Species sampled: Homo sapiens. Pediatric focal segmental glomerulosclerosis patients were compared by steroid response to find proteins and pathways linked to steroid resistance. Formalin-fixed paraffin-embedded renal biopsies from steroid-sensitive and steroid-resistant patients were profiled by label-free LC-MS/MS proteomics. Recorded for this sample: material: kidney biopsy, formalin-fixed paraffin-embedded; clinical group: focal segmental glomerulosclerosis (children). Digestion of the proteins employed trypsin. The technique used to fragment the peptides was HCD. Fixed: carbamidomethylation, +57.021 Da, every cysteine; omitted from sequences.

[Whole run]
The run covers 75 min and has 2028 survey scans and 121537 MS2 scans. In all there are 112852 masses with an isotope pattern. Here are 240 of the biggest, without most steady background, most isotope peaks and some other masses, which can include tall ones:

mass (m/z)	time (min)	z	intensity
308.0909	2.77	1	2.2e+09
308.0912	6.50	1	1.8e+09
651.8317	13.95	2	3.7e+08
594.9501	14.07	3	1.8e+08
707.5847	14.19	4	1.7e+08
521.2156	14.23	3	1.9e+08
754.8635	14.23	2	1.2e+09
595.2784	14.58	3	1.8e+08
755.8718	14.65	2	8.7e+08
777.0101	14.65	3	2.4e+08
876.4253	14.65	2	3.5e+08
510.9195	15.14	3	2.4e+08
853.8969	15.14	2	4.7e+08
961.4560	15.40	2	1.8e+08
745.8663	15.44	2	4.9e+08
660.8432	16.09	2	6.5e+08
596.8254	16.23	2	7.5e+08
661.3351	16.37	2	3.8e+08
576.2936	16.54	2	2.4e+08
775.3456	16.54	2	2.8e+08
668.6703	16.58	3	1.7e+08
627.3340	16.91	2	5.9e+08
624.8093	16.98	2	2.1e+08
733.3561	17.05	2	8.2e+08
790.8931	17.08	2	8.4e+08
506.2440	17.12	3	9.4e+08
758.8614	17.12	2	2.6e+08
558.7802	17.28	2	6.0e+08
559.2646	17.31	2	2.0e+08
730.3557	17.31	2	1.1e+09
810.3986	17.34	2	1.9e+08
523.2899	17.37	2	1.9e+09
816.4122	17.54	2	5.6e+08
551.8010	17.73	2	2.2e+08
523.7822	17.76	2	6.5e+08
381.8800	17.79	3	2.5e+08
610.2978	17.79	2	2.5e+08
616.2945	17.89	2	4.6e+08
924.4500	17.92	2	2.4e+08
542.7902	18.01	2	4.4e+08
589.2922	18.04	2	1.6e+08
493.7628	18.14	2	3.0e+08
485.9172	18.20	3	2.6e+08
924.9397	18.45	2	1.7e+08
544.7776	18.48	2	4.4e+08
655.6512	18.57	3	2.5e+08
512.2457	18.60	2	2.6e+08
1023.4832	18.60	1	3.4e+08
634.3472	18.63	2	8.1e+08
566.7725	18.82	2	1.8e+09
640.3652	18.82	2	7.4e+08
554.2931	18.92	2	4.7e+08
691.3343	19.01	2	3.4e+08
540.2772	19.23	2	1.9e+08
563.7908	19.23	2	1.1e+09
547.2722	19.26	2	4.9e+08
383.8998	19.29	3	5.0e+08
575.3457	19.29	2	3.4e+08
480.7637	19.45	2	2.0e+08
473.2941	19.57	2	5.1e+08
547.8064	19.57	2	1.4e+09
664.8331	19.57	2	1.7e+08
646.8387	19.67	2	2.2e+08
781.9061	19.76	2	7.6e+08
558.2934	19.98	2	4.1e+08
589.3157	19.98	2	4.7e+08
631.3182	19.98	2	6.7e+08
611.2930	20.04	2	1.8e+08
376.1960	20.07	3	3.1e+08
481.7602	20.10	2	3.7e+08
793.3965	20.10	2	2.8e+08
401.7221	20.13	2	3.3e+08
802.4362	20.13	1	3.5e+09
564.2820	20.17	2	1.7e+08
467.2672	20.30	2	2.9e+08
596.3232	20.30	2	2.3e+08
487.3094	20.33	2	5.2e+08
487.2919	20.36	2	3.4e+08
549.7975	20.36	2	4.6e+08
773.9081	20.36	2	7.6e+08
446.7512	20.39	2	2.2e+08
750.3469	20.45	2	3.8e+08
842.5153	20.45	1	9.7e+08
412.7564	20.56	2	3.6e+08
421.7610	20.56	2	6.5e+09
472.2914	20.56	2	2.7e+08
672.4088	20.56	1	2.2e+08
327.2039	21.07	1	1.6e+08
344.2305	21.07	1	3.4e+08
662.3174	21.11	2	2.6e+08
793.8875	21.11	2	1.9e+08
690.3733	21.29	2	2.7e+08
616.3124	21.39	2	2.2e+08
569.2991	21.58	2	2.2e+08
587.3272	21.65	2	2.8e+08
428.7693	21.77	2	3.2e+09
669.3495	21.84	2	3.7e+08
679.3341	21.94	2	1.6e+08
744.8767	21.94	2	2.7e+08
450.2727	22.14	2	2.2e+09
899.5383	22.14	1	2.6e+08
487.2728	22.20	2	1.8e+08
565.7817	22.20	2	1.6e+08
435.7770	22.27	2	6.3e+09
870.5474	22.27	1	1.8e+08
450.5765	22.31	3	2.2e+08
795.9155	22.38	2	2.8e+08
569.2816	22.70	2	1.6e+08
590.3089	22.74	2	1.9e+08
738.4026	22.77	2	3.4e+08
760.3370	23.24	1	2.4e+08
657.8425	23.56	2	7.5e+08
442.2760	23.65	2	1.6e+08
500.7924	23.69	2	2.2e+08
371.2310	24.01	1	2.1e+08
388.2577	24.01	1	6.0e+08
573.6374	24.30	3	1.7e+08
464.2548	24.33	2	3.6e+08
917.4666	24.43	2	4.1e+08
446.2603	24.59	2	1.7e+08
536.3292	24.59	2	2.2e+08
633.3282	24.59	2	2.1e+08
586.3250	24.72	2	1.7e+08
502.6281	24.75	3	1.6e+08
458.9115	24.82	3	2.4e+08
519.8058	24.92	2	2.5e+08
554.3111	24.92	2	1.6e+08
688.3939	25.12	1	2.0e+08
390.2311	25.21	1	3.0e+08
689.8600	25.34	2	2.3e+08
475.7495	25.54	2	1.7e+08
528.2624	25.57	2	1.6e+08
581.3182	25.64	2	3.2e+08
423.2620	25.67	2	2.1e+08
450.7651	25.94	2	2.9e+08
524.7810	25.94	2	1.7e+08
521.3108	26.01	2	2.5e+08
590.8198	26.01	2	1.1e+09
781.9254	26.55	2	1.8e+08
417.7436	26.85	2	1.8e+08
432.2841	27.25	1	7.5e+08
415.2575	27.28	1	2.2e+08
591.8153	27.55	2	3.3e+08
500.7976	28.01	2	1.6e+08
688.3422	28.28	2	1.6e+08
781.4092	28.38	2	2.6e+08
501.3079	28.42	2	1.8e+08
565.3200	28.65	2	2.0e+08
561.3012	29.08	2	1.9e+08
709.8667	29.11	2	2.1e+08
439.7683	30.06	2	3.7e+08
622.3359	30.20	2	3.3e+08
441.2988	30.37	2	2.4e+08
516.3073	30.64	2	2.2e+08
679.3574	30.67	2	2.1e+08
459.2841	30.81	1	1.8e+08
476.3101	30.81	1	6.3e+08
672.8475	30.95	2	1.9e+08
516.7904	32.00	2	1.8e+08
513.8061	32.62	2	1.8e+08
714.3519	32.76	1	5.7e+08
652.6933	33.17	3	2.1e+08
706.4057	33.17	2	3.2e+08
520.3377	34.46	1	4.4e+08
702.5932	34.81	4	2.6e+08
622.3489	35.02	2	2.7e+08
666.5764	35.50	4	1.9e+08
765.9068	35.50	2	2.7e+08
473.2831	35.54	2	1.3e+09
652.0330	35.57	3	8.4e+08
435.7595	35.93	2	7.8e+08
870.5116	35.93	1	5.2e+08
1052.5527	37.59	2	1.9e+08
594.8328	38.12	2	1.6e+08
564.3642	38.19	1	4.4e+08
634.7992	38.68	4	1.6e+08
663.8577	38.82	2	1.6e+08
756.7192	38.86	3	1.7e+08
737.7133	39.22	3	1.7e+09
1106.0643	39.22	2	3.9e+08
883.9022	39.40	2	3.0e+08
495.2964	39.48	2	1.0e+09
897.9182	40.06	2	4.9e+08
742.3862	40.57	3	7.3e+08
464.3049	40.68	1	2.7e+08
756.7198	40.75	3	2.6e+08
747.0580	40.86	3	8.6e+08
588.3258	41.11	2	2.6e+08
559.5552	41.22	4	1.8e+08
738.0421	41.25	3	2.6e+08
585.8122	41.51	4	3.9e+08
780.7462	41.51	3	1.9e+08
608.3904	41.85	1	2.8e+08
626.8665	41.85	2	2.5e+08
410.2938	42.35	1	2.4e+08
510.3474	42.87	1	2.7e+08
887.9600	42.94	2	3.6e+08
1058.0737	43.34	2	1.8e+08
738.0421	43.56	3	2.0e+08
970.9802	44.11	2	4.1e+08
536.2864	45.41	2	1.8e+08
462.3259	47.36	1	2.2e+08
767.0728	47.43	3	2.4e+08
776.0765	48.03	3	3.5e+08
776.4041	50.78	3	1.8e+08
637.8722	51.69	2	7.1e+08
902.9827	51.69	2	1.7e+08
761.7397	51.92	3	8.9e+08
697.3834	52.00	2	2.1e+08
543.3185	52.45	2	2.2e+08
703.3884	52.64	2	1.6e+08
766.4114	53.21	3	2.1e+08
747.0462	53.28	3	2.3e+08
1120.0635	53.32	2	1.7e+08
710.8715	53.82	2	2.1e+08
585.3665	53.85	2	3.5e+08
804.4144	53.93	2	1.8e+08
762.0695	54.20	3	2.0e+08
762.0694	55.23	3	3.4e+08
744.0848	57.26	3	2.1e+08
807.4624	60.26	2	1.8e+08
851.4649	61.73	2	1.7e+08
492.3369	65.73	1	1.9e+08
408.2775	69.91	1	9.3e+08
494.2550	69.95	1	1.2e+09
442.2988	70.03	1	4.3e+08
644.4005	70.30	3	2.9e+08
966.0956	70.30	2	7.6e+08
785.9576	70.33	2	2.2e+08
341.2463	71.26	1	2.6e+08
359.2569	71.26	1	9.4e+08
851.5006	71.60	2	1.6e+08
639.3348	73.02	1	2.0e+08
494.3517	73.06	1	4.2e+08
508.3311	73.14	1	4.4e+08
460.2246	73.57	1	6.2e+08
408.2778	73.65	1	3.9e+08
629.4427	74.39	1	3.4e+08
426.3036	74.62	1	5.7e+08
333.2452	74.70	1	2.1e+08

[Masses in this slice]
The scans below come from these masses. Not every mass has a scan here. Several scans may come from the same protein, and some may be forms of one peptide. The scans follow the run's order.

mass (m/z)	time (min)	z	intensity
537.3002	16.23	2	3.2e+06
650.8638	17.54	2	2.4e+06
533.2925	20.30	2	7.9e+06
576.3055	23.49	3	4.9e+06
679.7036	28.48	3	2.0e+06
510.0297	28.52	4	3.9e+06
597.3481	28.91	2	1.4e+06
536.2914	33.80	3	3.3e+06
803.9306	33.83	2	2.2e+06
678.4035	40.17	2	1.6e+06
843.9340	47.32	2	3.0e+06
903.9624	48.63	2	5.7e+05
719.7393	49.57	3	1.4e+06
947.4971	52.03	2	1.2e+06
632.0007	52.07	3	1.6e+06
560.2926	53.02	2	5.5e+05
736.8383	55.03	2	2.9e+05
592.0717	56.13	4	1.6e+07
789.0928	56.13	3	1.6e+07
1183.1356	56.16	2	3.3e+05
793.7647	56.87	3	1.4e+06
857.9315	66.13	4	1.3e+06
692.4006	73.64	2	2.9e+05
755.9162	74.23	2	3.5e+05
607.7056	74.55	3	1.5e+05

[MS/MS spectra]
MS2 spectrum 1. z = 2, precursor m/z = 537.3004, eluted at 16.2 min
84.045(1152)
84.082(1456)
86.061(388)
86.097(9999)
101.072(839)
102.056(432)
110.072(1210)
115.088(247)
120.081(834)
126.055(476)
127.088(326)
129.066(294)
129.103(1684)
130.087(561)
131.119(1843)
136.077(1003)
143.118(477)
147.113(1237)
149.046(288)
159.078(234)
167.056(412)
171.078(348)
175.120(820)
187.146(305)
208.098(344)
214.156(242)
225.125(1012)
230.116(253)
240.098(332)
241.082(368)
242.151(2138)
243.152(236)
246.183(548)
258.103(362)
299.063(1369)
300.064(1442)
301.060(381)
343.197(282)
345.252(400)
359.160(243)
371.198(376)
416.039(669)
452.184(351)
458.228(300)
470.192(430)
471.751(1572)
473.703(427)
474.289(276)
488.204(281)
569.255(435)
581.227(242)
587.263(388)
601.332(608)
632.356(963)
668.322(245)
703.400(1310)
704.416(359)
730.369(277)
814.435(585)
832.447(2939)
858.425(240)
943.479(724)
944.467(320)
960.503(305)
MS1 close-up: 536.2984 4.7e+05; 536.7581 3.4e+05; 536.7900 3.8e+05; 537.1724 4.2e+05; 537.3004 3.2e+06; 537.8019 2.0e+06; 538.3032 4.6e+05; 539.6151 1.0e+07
Peak assignments:
84.045,imm. E-H2O
84.082,imm. K-NH3
86.097,imm. L/I
101.072,imm. Q
102.056,imm. E
129.066,internal AG
129.103,y1-H2O
130.087,y1-NH3
147.113,y1
159.078,internal GT
214.156,a2
225.125,b2-NH3
230.116,internal AGT
242.151,b2
243.152,b2 M+1
246.183,y2
343.197,a3
345.252,y3
359.160,internal EAGT
371.198,b3
471.751,y9-H2O 2+
474.289,y4
632.356,y6
703.400,y7
814.435,y8-H2O
832.447,y8
943.479,y9-NH3
960.503,y9
Candidates, best first:
1) IQEAGTEVVK (prob. 0.99)

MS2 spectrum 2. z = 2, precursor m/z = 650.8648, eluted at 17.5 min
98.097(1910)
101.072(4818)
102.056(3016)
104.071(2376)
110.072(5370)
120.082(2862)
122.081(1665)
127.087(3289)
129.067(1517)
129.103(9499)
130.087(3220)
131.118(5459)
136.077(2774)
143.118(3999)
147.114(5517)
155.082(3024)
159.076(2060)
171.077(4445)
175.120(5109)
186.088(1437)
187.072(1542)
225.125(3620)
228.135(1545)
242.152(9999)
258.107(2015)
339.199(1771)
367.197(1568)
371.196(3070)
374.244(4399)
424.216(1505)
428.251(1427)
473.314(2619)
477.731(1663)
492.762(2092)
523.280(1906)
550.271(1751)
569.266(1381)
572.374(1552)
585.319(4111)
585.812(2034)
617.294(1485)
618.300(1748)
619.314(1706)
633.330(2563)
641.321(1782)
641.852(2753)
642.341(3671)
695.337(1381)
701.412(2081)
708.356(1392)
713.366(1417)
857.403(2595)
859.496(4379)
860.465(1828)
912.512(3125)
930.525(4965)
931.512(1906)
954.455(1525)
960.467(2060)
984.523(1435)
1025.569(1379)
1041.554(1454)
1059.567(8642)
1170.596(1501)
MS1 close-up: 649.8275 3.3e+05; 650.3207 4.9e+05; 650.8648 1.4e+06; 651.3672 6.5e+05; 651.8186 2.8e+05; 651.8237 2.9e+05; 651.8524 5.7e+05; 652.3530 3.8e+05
Against scan 1, this peptide measures about 227.13 Da heavier. Recurring here: that scan's b2, b3 and y1. Moved by the same mass: that scan's y2 to 473.314 (y4 here), y3 to 572.374 (y5 here), y4 to 701.412 (y6 here), y6 to 859.496 (y8 here), y7 to 930.525 (y9 here).
Peak assignments:
101.072,imm. Q
102.056,imm. E
129.067,internal AG
129.103,y1-H2O
130.087,y1-NH3
147.114,y1
159.076,internal GT
225.125,b2-NH3
228.135,internal K[+27.9949]A
242.152,b2
371.196,b3
374.244,y3
424.216,b4-H2O
473.314,y4
572.374,y5
585.319,y11-H2O 2+
585.812,y11-NH3 2+
641.852,p-H2O 2+
642.341,p-NH3 2+
701.412,y6
859.496,y8
912.512,y9-H2O
930.525,y9
1041.554,y10-H2O
1059.567,y10
1170.596,y11-NH3
Candidates, best first:
1) IQEAGTEVVK[+27.9949]AK (prob. 0.85)

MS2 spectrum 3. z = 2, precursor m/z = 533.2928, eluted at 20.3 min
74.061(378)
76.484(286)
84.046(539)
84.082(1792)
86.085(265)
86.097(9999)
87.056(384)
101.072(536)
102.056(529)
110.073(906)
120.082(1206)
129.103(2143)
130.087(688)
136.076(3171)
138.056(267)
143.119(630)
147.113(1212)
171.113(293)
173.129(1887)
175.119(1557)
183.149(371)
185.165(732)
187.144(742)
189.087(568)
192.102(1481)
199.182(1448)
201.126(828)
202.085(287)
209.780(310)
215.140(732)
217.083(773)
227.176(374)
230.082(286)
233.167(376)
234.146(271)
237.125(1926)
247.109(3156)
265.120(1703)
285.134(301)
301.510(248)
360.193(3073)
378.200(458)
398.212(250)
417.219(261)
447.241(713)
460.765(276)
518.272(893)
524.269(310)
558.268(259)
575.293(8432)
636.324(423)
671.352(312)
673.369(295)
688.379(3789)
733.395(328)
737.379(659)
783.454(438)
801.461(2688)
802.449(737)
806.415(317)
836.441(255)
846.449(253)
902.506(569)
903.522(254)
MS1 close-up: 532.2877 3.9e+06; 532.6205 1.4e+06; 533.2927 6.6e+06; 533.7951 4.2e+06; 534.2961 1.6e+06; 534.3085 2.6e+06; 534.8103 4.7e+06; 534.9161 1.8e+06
Peak assignments:
74.061,a1
84.046,imm. Q-NH3
86.097,imm. L/I
87.056,imm. N
101.072,imm. Q
136.076,imm. Y
175.119,y1
237.125,a2
247.109,b2-H2O
265.120,b2
360.193,b3-H2O
378.200,b3
417.219,y3
671.352,y6-NH3
688.379,y6
783.454,y7-H2O
801.461,y7
Candidates, best first:
1) TYISLANQR (prob. 0.70)
2) TYILSANQR (prob. 0.20)
The order of two neighbouring residues is in doubt.

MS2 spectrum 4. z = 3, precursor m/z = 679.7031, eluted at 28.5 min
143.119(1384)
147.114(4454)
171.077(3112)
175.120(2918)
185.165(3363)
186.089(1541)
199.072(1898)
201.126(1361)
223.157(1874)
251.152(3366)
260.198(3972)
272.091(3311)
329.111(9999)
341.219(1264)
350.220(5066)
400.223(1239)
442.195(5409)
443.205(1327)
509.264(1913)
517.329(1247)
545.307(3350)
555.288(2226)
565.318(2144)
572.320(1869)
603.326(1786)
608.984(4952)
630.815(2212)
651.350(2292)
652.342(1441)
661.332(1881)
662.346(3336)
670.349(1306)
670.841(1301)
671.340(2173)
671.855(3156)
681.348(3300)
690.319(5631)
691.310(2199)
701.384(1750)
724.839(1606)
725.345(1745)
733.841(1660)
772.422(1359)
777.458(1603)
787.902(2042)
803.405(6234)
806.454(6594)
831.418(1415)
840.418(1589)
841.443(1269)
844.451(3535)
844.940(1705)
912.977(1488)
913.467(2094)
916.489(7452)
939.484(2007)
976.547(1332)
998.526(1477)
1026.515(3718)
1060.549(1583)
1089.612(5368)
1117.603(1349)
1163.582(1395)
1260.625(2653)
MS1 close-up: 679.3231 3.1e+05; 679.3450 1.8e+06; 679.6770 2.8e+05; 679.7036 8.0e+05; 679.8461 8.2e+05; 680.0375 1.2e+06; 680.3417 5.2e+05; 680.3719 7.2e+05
Peak assignments:
147.114,y1
185.165,a2
260.198,y2
350.220,b3
517.329,y5
608.984,y17 3+
630.815,y12 2+
701.384,y7-H2O
777.458,b7
787.902,y15 2+
844.451,y16 2+
912.977,y17 2+
939.484,y9
1026.515,y10
1163.582,y11
1260.625,y12
Candidates, best first:
1) VIHLSNLPHSGYSDSAVLK (prob. 0.99)

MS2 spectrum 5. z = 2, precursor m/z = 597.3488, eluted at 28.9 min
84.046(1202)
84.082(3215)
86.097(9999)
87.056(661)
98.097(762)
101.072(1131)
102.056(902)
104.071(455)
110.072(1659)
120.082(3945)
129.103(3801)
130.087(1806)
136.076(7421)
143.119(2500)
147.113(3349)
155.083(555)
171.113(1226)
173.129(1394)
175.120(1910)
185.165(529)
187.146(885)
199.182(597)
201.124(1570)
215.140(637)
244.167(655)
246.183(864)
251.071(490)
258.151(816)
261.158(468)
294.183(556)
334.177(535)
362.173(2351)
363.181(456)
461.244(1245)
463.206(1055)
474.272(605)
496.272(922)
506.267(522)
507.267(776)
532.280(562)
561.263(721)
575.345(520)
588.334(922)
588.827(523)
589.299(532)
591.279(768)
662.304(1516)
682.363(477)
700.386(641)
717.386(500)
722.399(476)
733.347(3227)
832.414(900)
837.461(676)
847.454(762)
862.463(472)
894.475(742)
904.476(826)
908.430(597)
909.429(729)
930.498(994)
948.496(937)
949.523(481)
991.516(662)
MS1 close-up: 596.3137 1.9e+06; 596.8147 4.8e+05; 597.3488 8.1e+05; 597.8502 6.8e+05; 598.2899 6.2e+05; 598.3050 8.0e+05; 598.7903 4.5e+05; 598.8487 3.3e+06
Peak assignments:
84.046,imm. E-H2O
84.082,imm. K-NH3
86.097,imm. L/I
102.056,imm. E
120.082,imm. F
129.103,y1-H2O
130.087,y1-NH3
147.113,y1
246.183,y2
588.334,p-H2O 2+
588.827,p-NH3 2+
700.386,b6
837.461,y7
847.454,b7
930.498,b8-H2O
948.496,b8
Candidates, best first:
1) K[+14.0157]DVLETFTVK (prob. 0.65)

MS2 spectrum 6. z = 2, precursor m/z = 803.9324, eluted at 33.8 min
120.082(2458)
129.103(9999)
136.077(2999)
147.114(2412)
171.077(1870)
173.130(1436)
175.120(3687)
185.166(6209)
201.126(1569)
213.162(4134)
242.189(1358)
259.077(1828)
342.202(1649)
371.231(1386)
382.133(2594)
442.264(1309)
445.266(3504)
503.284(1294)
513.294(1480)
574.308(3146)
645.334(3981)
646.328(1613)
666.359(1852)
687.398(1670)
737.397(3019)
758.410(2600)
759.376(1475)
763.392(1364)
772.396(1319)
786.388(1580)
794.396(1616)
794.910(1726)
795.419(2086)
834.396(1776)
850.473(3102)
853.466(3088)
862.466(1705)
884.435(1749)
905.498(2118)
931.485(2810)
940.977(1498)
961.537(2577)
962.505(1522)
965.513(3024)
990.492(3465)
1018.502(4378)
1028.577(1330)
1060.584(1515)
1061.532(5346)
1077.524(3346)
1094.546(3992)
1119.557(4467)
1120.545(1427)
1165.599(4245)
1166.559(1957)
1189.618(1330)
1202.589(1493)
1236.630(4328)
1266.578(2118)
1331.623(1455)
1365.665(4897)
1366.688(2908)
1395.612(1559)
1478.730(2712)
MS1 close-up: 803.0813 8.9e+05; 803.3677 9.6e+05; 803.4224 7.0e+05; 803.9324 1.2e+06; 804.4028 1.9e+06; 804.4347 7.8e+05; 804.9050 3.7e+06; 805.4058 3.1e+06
Peak assignments:
136.077,imm. Y
175.120,y1
242.189,b2
371.231,b3
442.264,b4
503.284,y4
513.294,b5
666.359,y5
737.397,y6
794.910,p-H2O 2+
795.419,p-NH3 2+
850.473,y7
965.513,y8
1077.524,y9-NH3
1094.546,y9
1165.599,y10
1236.630,y11
1365.665,y12
1478.730,y13
Candidates, best first:
1) KLEAAEDIAYQLSR (prob. 0.99)

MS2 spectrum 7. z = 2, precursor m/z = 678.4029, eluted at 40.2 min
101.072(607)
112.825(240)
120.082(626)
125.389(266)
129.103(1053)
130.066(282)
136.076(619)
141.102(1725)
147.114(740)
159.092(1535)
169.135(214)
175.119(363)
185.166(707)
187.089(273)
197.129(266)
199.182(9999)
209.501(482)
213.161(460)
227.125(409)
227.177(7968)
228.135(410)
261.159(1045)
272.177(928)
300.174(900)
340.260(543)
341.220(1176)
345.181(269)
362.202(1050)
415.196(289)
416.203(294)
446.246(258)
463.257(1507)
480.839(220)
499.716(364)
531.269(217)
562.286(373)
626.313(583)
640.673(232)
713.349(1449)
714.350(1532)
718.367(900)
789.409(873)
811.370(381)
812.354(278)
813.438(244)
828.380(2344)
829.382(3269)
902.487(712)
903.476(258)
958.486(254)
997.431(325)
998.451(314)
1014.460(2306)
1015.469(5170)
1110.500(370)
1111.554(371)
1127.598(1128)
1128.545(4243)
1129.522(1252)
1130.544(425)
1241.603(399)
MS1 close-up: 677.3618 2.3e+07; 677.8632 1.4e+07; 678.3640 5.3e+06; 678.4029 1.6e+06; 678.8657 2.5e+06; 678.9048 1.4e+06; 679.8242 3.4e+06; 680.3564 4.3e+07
Peak assignments:
101.072,imm. Q
129.103,y1-H2O
147.114,y1
185.166,a2
213.161,b2
341.220,b3
562.286,y5
718.367,y7
789.409,y8
902.487,y9
Candidates, best first:
1) IVQLLAGVADQTK (prob. 0.90)
Likely co-fragmented peptide: LIIWDSYTTNK/2 at m/z 677.36, with b2 227.177, y2 261.159, b3 340.260, y4 463.257, y5 626.313, y6 713.349, y7 828.380, y8 1014.460

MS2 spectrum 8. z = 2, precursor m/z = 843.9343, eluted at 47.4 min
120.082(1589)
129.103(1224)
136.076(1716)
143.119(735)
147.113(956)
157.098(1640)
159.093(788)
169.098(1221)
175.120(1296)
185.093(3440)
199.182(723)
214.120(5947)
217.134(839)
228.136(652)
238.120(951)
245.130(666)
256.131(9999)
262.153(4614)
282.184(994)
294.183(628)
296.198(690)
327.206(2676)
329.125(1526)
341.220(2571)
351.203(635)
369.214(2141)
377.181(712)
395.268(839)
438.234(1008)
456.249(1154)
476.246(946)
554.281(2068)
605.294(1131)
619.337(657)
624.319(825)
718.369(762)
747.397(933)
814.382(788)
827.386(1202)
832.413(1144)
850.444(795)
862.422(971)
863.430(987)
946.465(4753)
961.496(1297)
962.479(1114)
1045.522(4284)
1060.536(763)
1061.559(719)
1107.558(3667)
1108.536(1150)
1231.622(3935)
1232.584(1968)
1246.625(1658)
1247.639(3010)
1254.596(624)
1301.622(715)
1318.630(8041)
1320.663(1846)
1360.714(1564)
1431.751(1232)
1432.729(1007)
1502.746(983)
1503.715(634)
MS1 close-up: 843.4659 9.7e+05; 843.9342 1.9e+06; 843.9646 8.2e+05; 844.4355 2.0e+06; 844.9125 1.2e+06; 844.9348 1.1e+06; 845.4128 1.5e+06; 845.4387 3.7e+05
Peak assignments:
157.098,a2
159.093,imm. W
169.098,internal PA
175.120,y1
185.093,b2
214.120,internal VN
228.136,a3
238.120,b3-H2O
245.130,y2-NH3
256.131,b3
262.153,y2
282.184,internal PAI
341.220,a4
351.203,b4-H2O
369.214,b4
377.181,y3
438.234,b5-H2O
456.249,b5
476.246,y4
605.294,y5
624.319,b6-H2O
718.369,y6
832.413,y7
946.465,y8
1045.522,y9
1231.622,y10
1301.622,y11-NH3
1318.630,y11
1431.751,y12
1502.746,y13
Candidates, best first:
1) SPAISWVNNLEVDSR (prob. 0.99)

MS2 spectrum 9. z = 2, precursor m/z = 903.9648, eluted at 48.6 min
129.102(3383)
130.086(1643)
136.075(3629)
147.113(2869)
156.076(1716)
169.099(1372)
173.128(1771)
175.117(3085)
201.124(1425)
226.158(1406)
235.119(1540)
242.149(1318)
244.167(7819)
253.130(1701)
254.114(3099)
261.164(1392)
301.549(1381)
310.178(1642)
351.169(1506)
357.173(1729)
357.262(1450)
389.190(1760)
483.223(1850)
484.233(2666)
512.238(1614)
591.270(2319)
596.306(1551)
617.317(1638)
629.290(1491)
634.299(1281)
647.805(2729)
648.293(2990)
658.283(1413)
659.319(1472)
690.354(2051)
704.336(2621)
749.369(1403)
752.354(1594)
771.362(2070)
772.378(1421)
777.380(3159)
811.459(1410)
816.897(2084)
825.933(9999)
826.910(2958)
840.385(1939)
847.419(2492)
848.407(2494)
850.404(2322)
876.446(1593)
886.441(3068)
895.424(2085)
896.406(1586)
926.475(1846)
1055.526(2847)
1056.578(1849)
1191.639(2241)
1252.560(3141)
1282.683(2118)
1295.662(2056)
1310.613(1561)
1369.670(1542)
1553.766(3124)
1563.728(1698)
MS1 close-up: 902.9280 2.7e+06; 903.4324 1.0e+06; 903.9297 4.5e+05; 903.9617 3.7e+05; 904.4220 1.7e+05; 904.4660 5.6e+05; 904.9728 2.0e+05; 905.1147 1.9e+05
Peak assignments:
129.102,y1-H2O
130.086,y1-NH3
147.113,y1
244.167,y2
254.114,b3
351.169,b4
483.223,internal PPSSN
596.306,internal PPSSNI
752.354,b8
825.933,y15 2+
1282.683,y11
1563.728,b15
Candidates, best first:
1) [+27.9949]-GAPPSSNIEDFHGLLPK (prob. 0.35)

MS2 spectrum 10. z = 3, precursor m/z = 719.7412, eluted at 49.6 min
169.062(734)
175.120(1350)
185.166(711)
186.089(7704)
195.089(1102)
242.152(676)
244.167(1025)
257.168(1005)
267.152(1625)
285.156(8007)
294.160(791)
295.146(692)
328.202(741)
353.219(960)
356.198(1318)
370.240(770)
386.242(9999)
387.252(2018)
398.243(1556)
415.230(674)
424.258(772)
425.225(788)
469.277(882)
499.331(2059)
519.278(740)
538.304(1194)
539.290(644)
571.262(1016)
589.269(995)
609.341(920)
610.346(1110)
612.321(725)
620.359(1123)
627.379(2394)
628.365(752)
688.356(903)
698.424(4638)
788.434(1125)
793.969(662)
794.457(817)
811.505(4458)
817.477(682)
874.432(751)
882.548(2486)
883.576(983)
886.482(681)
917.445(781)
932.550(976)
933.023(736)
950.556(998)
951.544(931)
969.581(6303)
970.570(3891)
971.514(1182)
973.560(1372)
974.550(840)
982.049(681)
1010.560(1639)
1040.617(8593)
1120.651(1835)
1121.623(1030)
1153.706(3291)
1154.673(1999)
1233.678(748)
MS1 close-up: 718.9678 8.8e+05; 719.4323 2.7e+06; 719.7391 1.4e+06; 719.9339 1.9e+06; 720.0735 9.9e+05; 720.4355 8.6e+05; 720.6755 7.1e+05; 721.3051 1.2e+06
Peak assignments:
175.120,y1
195.089,b2
294.160,b3
370.240,y3-NH3
519.278,b9 2+
571.262,b5
612.321,b11-H2O 2+
698.424,y6-H2O
793.969,y14 2+
817.477,y7
973.560,y9
982.049,y17 2+
1010.560,y18 2+
1120.651,y10
Candidates, best first:
1) HGVYNPNK[+14.0157]IFGVTTLDIVR (prob. 0.35)

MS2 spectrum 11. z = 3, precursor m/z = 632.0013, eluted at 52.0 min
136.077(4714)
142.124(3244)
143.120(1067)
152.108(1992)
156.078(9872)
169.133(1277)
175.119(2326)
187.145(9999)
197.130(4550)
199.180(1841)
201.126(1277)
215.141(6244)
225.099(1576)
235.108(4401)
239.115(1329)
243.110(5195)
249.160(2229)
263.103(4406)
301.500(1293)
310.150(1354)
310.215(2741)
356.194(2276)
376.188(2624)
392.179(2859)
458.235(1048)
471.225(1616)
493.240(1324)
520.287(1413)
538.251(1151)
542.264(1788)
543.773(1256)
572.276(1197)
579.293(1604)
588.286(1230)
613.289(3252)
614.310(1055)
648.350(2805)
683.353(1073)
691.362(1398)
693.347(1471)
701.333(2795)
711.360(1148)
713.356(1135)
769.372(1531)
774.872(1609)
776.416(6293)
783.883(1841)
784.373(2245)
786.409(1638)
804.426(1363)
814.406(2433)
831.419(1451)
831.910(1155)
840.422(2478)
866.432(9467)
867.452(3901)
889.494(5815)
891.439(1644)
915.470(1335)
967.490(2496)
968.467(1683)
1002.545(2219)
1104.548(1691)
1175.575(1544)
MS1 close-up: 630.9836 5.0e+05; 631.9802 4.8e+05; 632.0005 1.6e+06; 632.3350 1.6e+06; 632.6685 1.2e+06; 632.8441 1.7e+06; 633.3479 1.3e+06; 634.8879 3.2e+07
Peak assignments:
136.077,imm. Y
156.078,y1
187.145,a2
197.130,b2-H2O
201.126,internal LS
215.141,b2
225.099,y2-H2O
239.115,internal HT
243.110,y2
310.150,internal AHT
310.215,b3-H2O
356.194,y3
376.188,y8-H2O 2+
392.179,internal LYD
471.225,y4
542.264,y5
543.773,y11-H2O 2+
579.293,y12-H2O 2+
588.286,y12 2+
613.289,y6
693.347,y14-H2O 2+
769.372,y8
774.872,y15-H2O 2+
783.883,y15 2+
831.419,y16-H2O 2+
840.422,y16 2+
866.432,y9
967.490,y10
1104.548,y11
1175.575,y12
Candidates, best first:
1) LTLYDIAHTPGVAADLSH (prob. 0.99)

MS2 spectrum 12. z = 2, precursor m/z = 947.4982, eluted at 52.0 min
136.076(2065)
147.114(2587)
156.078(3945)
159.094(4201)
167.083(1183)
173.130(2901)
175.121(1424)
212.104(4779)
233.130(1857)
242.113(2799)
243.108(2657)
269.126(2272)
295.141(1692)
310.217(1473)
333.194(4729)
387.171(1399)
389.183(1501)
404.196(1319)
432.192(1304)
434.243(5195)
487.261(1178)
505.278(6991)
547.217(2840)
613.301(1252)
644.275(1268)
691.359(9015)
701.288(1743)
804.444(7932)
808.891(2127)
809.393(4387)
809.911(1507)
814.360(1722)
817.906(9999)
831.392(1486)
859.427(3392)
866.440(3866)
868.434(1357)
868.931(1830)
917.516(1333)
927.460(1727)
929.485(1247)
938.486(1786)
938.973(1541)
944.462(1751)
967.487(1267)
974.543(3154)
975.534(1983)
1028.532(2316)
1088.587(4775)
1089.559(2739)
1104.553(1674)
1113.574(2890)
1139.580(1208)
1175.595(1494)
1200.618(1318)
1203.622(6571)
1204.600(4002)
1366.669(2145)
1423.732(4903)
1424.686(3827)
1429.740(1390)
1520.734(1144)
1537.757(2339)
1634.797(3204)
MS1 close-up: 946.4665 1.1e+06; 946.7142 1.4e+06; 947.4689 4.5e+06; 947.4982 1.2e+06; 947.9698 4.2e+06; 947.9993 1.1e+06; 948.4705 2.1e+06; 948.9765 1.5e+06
Same neutral mass as scan 11, in a different charge state and at about the same time. The peaks in common include scan 11's y1, y2, y6, y9, y10, y11 and y12.
Peak assignments:
136.076,imm. Y
156.078,y1
243.108,y2
310.217,b3-H2O
613.301,y6
866.440,y9
938.486,p-H2O 2+
938.973,p-NH3 2+
967.487,y10
1028.532,b9
1104.553,y11
1175.595,y12
1423.732,b14
Candidates, best first:
1) LTLYDIAHTPGVAADLSH (prob. 0.80)

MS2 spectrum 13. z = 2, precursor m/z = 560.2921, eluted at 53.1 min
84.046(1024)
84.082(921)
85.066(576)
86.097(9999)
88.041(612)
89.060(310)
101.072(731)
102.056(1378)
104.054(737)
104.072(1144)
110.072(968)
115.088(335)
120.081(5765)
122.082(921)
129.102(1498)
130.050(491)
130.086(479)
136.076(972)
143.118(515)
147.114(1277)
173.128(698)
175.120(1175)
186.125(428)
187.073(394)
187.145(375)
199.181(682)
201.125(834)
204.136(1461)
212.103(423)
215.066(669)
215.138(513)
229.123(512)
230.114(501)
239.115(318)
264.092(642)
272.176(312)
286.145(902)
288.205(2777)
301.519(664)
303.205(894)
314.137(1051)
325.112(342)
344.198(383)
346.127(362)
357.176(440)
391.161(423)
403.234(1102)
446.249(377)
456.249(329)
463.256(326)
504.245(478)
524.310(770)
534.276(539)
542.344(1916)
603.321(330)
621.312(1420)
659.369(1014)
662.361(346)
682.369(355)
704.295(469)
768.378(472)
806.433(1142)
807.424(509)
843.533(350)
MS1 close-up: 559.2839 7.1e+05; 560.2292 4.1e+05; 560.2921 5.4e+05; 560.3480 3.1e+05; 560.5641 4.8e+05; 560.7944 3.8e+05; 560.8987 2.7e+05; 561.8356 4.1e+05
Peak assignments:
84.046,imm. E-H2O
84.082,imm. K-NH3
86.097,imm. L/I
102.056,imm. E
120.081,imm. F
129.102,y1-H2O
130.086,y1-NH3
147.114,y1
186.125,y2-H2O
187.073,a2
204.136,y2
215.066,b2
286.145,a3
303.205,y3
314.137,b3
391.161,internal FNE
456.249,internal NELV
504.245,internal FNEL
659.369,y6
704.295,b6
Candidates, best first:
1) [+27.9949]-GEVFNELVGK (prob. 0.70)

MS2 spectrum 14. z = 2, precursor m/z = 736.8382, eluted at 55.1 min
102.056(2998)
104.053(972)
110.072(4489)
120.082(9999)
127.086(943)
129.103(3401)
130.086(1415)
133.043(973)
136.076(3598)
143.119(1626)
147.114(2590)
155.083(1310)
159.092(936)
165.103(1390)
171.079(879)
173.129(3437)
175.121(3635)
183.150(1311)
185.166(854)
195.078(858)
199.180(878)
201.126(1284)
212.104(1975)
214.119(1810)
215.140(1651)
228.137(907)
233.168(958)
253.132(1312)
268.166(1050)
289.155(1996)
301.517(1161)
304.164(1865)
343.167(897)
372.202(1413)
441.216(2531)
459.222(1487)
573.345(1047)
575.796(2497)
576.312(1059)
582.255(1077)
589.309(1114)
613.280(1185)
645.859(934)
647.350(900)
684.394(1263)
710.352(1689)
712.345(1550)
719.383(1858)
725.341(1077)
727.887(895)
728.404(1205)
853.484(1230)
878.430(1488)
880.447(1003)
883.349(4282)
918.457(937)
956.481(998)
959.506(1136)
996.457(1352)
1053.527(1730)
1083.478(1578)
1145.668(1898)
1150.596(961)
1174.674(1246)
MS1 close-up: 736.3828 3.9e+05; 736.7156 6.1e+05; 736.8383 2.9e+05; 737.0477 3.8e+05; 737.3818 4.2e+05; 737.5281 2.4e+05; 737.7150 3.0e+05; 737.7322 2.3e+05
Peak assignments:
102.056,imm. E
120.082,imm. F
136.076,imm. Y
175.121,y1
289.155,b2
304.164,y2
372.202,b3-H2O
459.222,b4-H2O
582.255,y4
647.350,b6
883.349,y7
1083.478,y9
Candidates, best first:
1) [+27.9949]-IFTSIGEDYDER (prob. 0.85)

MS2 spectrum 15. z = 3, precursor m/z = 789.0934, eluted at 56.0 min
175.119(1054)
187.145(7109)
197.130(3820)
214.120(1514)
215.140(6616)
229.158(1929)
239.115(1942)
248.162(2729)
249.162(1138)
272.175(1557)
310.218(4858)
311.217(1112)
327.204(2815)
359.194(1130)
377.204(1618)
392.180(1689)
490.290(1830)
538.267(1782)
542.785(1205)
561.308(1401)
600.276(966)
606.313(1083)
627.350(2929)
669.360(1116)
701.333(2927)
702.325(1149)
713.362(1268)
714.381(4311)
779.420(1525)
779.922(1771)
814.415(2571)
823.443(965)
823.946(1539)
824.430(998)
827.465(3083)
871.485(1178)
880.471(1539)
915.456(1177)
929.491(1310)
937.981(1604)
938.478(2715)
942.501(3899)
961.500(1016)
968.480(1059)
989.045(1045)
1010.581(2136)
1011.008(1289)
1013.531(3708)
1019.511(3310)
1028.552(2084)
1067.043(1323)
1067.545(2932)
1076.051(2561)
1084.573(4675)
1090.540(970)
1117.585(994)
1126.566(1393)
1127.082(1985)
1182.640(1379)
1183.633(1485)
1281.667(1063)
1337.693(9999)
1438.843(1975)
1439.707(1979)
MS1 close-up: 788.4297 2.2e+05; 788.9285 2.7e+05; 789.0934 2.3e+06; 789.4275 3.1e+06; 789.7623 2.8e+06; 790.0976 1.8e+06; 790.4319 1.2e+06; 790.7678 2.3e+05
Relative to scan 11, the neutral mass is about 471.28 Da heavier. Shared peaks include scan 11's b2. Moved by the same mass: that scan's y1 to 627.350 (y5 here), y2 to 714.381 (y6 here), y3 to 827.465 (y7 here), y4 to 942.501 (y8 here), y5 to 1013.531 (y9 here).
Peak assignments:
187.145,a2
197.130,b2-H2O
215.140,b2
239.115,internal HT
248.162,y2
310.218,b3-H2O
359.194,y3-H2O
377.204,y3
392.180,internal LYD
490.290,y4
542.785,y10 2+
606.313,b5
627.350,y5
669.360,y13 2+
714.381,y6
827.465,y7
880.471,y17 2+
929.491,b18-H2O 2+
937.981,y18 2+
938.478,b18 2+
942.501,y8
1011.008,y19-NH3 2+
1013.531,y9
1019.511,y19 2+
1028.552,b9
1067.043,y20-H2O 2+
1067.545,y10-NH3
1076.051,y20 2+
1084.573,y10
1117.585,y21-H2O 2+
1126.566,y21 2+
1183.633,y11
1281.667,b12
1337.693,y13
Candidates, best first:
1) LTLYDIAHTPGVAADLSHIETK (prob. 0.99)

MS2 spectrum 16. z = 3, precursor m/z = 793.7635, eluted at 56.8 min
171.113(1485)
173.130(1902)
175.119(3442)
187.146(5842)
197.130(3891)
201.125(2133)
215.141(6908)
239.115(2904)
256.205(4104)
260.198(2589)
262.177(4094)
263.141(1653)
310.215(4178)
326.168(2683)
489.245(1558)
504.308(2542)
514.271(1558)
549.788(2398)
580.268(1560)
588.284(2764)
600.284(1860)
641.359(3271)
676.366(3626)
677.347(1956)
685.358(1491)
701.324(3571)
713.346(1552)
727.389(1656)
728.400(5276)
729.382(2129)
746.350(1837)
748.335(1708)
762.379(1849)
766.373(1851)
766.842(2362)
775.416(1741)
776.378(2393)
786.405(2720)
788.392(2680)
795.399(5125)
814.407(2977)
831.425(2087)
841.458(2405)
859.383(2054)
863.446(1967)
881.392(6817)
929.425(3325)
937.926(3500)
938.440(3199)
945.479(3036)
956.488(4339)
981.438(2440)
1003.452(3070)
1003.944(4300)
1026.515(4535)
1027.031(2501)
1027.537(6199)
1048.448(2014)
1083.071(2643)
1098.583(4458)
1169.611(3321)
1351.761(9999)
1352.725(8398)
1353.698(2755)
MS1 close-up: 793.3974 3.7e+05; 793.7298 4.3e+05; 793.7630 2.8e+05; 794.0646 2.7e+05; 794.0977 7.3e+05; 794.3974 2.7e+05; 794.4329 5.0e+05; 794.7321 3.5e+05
Peak assignments:
187.146,a2
197.130,b2-H2O
215.141,b2
262.177,y2
310.215,b3-H2O
504.308,y4
514.271,y9 2+
549.788,y10 2+
641.359,y5
676.366,y13 2+
728.400,y6
786.405,y15-H2O 2+
956.488,y8
1026.515,y19 2+
1027.537,y9
1083.071,y20 2+
1098.583,y10
1352.725,b13
Candidates, best first:
1) LTLYDIAHTPGVAADLSHIETK[+14.0157] (prob. 0.35)

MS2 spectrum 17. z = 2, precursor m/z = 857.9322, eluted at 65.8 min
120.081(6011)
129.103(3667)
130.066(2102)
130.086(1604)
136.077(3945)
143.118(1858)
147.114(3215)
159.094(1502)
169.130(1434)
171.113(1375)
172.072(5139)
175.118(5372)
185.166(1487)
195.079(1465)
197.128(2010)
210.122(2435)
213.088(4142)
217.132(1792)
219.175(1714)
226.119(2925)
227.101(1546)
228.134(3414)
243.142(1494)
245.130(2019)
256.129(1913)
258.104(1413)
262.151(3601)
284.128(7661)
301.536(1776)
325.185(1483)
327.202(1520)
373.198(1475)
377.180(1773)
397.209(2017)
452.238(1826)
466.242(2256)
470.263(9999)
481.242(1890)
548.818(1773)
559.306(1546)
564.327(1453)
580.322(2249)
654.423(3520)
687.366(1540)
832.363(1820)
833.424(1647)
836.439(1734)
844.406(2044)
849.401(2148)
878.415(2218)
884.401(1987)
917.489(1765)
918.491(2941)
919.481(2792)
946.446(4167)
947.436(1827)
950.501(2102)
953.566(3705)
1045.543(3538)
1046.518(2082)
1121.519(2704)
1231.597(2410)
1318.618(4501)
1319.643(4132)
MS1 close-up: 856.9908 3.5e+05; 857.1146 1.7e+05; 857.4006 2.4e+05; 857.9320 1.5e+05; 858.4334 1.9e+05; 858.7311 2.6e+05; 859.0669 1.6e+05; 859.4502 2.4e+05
Compared with scan 8, this peptide measures about 28.00 Da heavier. Recurring here: scan 8's y1, y2, y3, y8, y9, y10 and y11. Shifted by that mass: that scan's b2 to 213.088, b3 to 284.128, b4 to 397.209.
Peak assignments:
159.094,imm. W
175.118,y1
195.079,b2-H2O
213.088,b2
256.129,a3
262.151,y2
284.128,b3
377.180,y3
397.209,b4
849.401,p-NH3 2+
946.446,y8
1045.543,y9
1231.597,y10
1318.618,y11
Candidates, best first:
1) [+27.9949]-SPAISWVNNLEVDSR (prob. 0.85)

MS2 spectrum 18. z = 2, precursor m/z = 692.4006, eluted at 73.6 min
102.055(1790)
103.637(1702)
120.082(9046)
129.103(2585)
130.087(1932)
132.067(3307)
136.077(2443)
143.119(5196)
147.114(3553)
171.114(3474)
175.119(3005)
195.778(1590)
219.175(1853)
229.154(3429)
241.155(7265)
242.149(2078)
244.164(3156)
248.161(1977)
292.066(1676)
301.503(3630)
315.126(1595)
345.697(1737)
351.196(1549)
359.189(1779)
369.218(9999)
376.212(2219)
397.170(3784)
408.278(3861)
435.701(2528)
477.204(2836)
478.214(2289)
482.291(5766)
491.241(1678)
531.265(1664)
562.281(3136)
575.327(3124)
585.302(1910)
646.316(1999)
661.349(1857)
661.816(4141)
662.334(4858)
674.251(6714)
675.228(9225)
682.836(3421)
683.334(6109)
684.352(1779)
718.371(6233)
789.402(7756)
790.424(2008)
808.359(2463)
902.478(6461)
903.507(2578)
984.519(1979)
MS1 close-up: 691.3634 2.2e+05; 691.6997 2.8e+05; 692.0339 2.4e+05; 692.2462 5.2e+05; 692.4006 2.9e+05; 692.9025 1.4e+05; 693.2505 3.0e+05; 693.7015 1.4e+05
Compared with scan 7, the neutral mass is about 28.00 Da heavier. The peaks in common include scan 7's y1, y5, y7, y8 and y9. Shifted by that mass: scan 7's b2 to 241.155, b3 to 369.218.
Peak assignments:
129.103,y1-H2O
130.087,y1-NH3
147.114,y1
241.155,b2
242.149,internal LAG
248.161,y2
351.196,b3-H2O
359.189,y3-NH3
369.218,b3
376.212,y3
482.291,b4
491.241,y4
562.281,y5
661.349,y6
718.371,y7
789.402,y8
902.478,y9
Candidates, best first:
1) [+27.9949]-IVQLLAGVADQTK (prob. 0.90)

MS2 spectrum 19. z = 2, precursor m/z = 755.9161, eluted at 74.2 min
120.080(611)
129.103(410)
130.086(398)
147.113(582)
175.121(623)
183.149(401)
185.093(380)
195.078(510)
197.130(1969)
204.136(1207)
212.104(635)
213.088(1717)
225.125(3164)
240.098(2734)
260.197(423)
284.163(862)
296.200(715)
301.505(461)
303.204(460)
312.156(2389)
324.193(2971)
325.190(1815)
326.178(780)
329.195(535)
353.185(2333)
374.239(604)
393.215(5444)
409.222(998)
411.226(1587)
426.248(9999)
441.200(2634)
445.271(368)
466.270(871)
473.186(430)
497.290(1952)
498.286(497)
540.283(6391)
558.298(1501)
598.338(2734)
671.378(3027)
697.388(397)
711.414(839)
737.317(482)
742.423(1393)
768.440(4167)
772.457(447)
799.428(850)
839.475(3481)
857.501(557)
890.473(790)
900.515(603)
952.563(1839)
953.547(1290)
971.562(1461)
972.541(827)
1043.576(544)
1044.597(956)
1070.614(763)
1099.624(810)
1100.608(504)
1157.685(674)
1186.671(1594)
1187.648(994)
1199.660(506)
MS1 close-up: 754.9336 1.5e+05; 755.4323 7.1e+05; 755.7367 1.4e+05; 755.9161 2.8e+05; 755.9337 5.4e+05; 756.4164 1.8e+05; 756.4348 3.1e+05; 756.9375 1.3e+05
Peak assignments:
129.103,y1-H2O
130.086,y1-NH3
147.113,y1
185.093,a2
195.078,b2-H2O
204.136,y2
213.088,b2
284.163,a3
303.204,y3
312.156,b3
374.239,y4
441.200,b4
445.271,y5
772.457,y8
900.515,y9
953.547,y10-H2O
971.562,y10
1070.614,y11
1199.660,y12
Candidates, best first:
1) [+27.9949]-SPVEVAQDVLAAVGK (prob. 0.85)

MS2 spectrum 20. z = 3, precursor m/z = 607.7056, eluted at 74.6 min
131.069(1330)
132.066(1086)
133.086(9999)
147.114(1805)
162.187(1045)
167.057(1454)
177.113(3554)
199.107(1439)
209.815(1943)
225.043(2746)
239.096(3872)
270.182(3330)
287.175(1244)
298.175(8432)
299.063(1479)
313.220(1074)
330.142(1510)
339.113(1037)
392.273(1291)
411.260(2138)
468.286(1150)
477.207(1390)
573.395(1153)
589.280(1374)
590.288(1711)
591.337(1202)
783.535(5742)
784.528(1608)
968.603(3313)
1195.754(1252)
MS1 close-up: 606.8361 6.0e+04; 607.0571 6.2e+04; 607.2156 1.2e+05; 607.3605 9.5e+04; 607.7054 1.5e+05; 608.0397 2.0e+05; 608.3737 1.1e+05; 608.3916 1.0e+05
Peak assignments:
147.114,y1
199.107,b2
270.182,a3
298.175,b3
392.273,y7 2+
411.260,b4
468.286,b5
573.395,y5
783.535,y7
968.603,y9
1195.754,y12
Candidates, best first:
1) [+27.9949]-VAVLGASGGIGQPLSLLLK (prob. 0.85)

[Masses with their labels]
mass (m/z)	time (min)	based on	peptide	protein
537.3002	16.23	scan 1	IQEAGTEVVK	MDH2
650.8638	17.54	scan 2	IQEAGTEVVK[+27.9949]AK	MDH2
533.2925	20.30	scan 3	TYISLANQR (uncertain)	HYDIN, if the peptide is right
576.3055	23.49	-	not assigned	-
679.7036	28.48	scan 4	VIHLSNLPHSGYSDSAVLK	MATR3
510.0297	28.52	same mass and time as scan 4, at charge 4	VIHLSNLPHSGYSDSAVLK	MATR3
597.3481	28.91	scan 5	K[+14.0157]DVLETFTVK (uncertain)	CD9, if the peptide is right
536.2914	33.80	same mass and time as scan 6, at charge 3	KLEAAEDIAYQLSR	PHB1
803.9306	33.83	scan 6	KLEAAEDIAYQLSR	PHB1
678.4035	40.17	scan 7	IVQLLAGVADQTK	SLC25A12
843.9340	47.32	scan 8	SPAISWVNNLEVDSR	UGGT1
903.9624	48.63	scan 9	[+27.9949]-GAPPSSNIEDFHGLLPK (only a guess)	MATR3, if the peptide is right
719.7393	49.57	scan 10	HGVYNPNK[+14.0157]IFGVTTLDIVR (only a guess)	MDH2, if the peptide is right
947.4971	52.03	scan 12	LTLYDIAHTPGVAADLSH (uncertain)	MDH2, if the peptide is right
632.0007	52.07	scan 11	LTLYDIAHTPGVAADLSH	MDH2
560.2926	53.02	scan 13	[+27.9949]-GEVFNELVGK (uncertain)	ITGB1, if the peptide is right
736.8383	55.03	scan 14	[+27.9949]-IFTSIGEDYDER	PHB1
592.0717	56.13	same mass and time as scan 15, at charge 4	LTLYDIAHTPGVAADLSHIETK	MDH2
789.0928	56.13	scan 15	LTLYDIAHTPGVAADLSHIETK	MDH2
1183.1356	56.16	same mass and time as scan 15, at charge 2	LTLYDIAHTPGVAADLSHIETK	MDH2
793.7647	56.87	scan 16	LTLYDIAHTPGVAADLSHIETK[+14.0157] (only a guess)	MDH2, if the peptide is right
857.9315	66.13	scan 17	[+27.9949]-SPAISWVNNLEVDSR	UGGT1
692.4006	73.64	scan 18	[+27.9949]-IVQLLAGVADQTK	SLC25A12
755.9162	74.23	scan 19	[+27.9949]-SPVEVAQDVLAAVGK	DHRS7B
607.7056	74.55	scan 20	[+27.9949]-VAVLGASGGIGQPLSLLLK	MDH2

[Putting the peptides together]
- Scans 1, 2, 11, 15 and 20: 5 peptides of Malate dehydrogenase, mitochondrial (MDH2, P40926). These scans cover residues 27-45, 53-74 and 230-241 of its 338 residues. Scans 10, 12 and 16 may belong here too.
- Scans 6 and 14: 2 peptides of Prohibitin 1 (PHB1, P35232). These scans cover residues 106-117 and 240-253 of its 272 residues.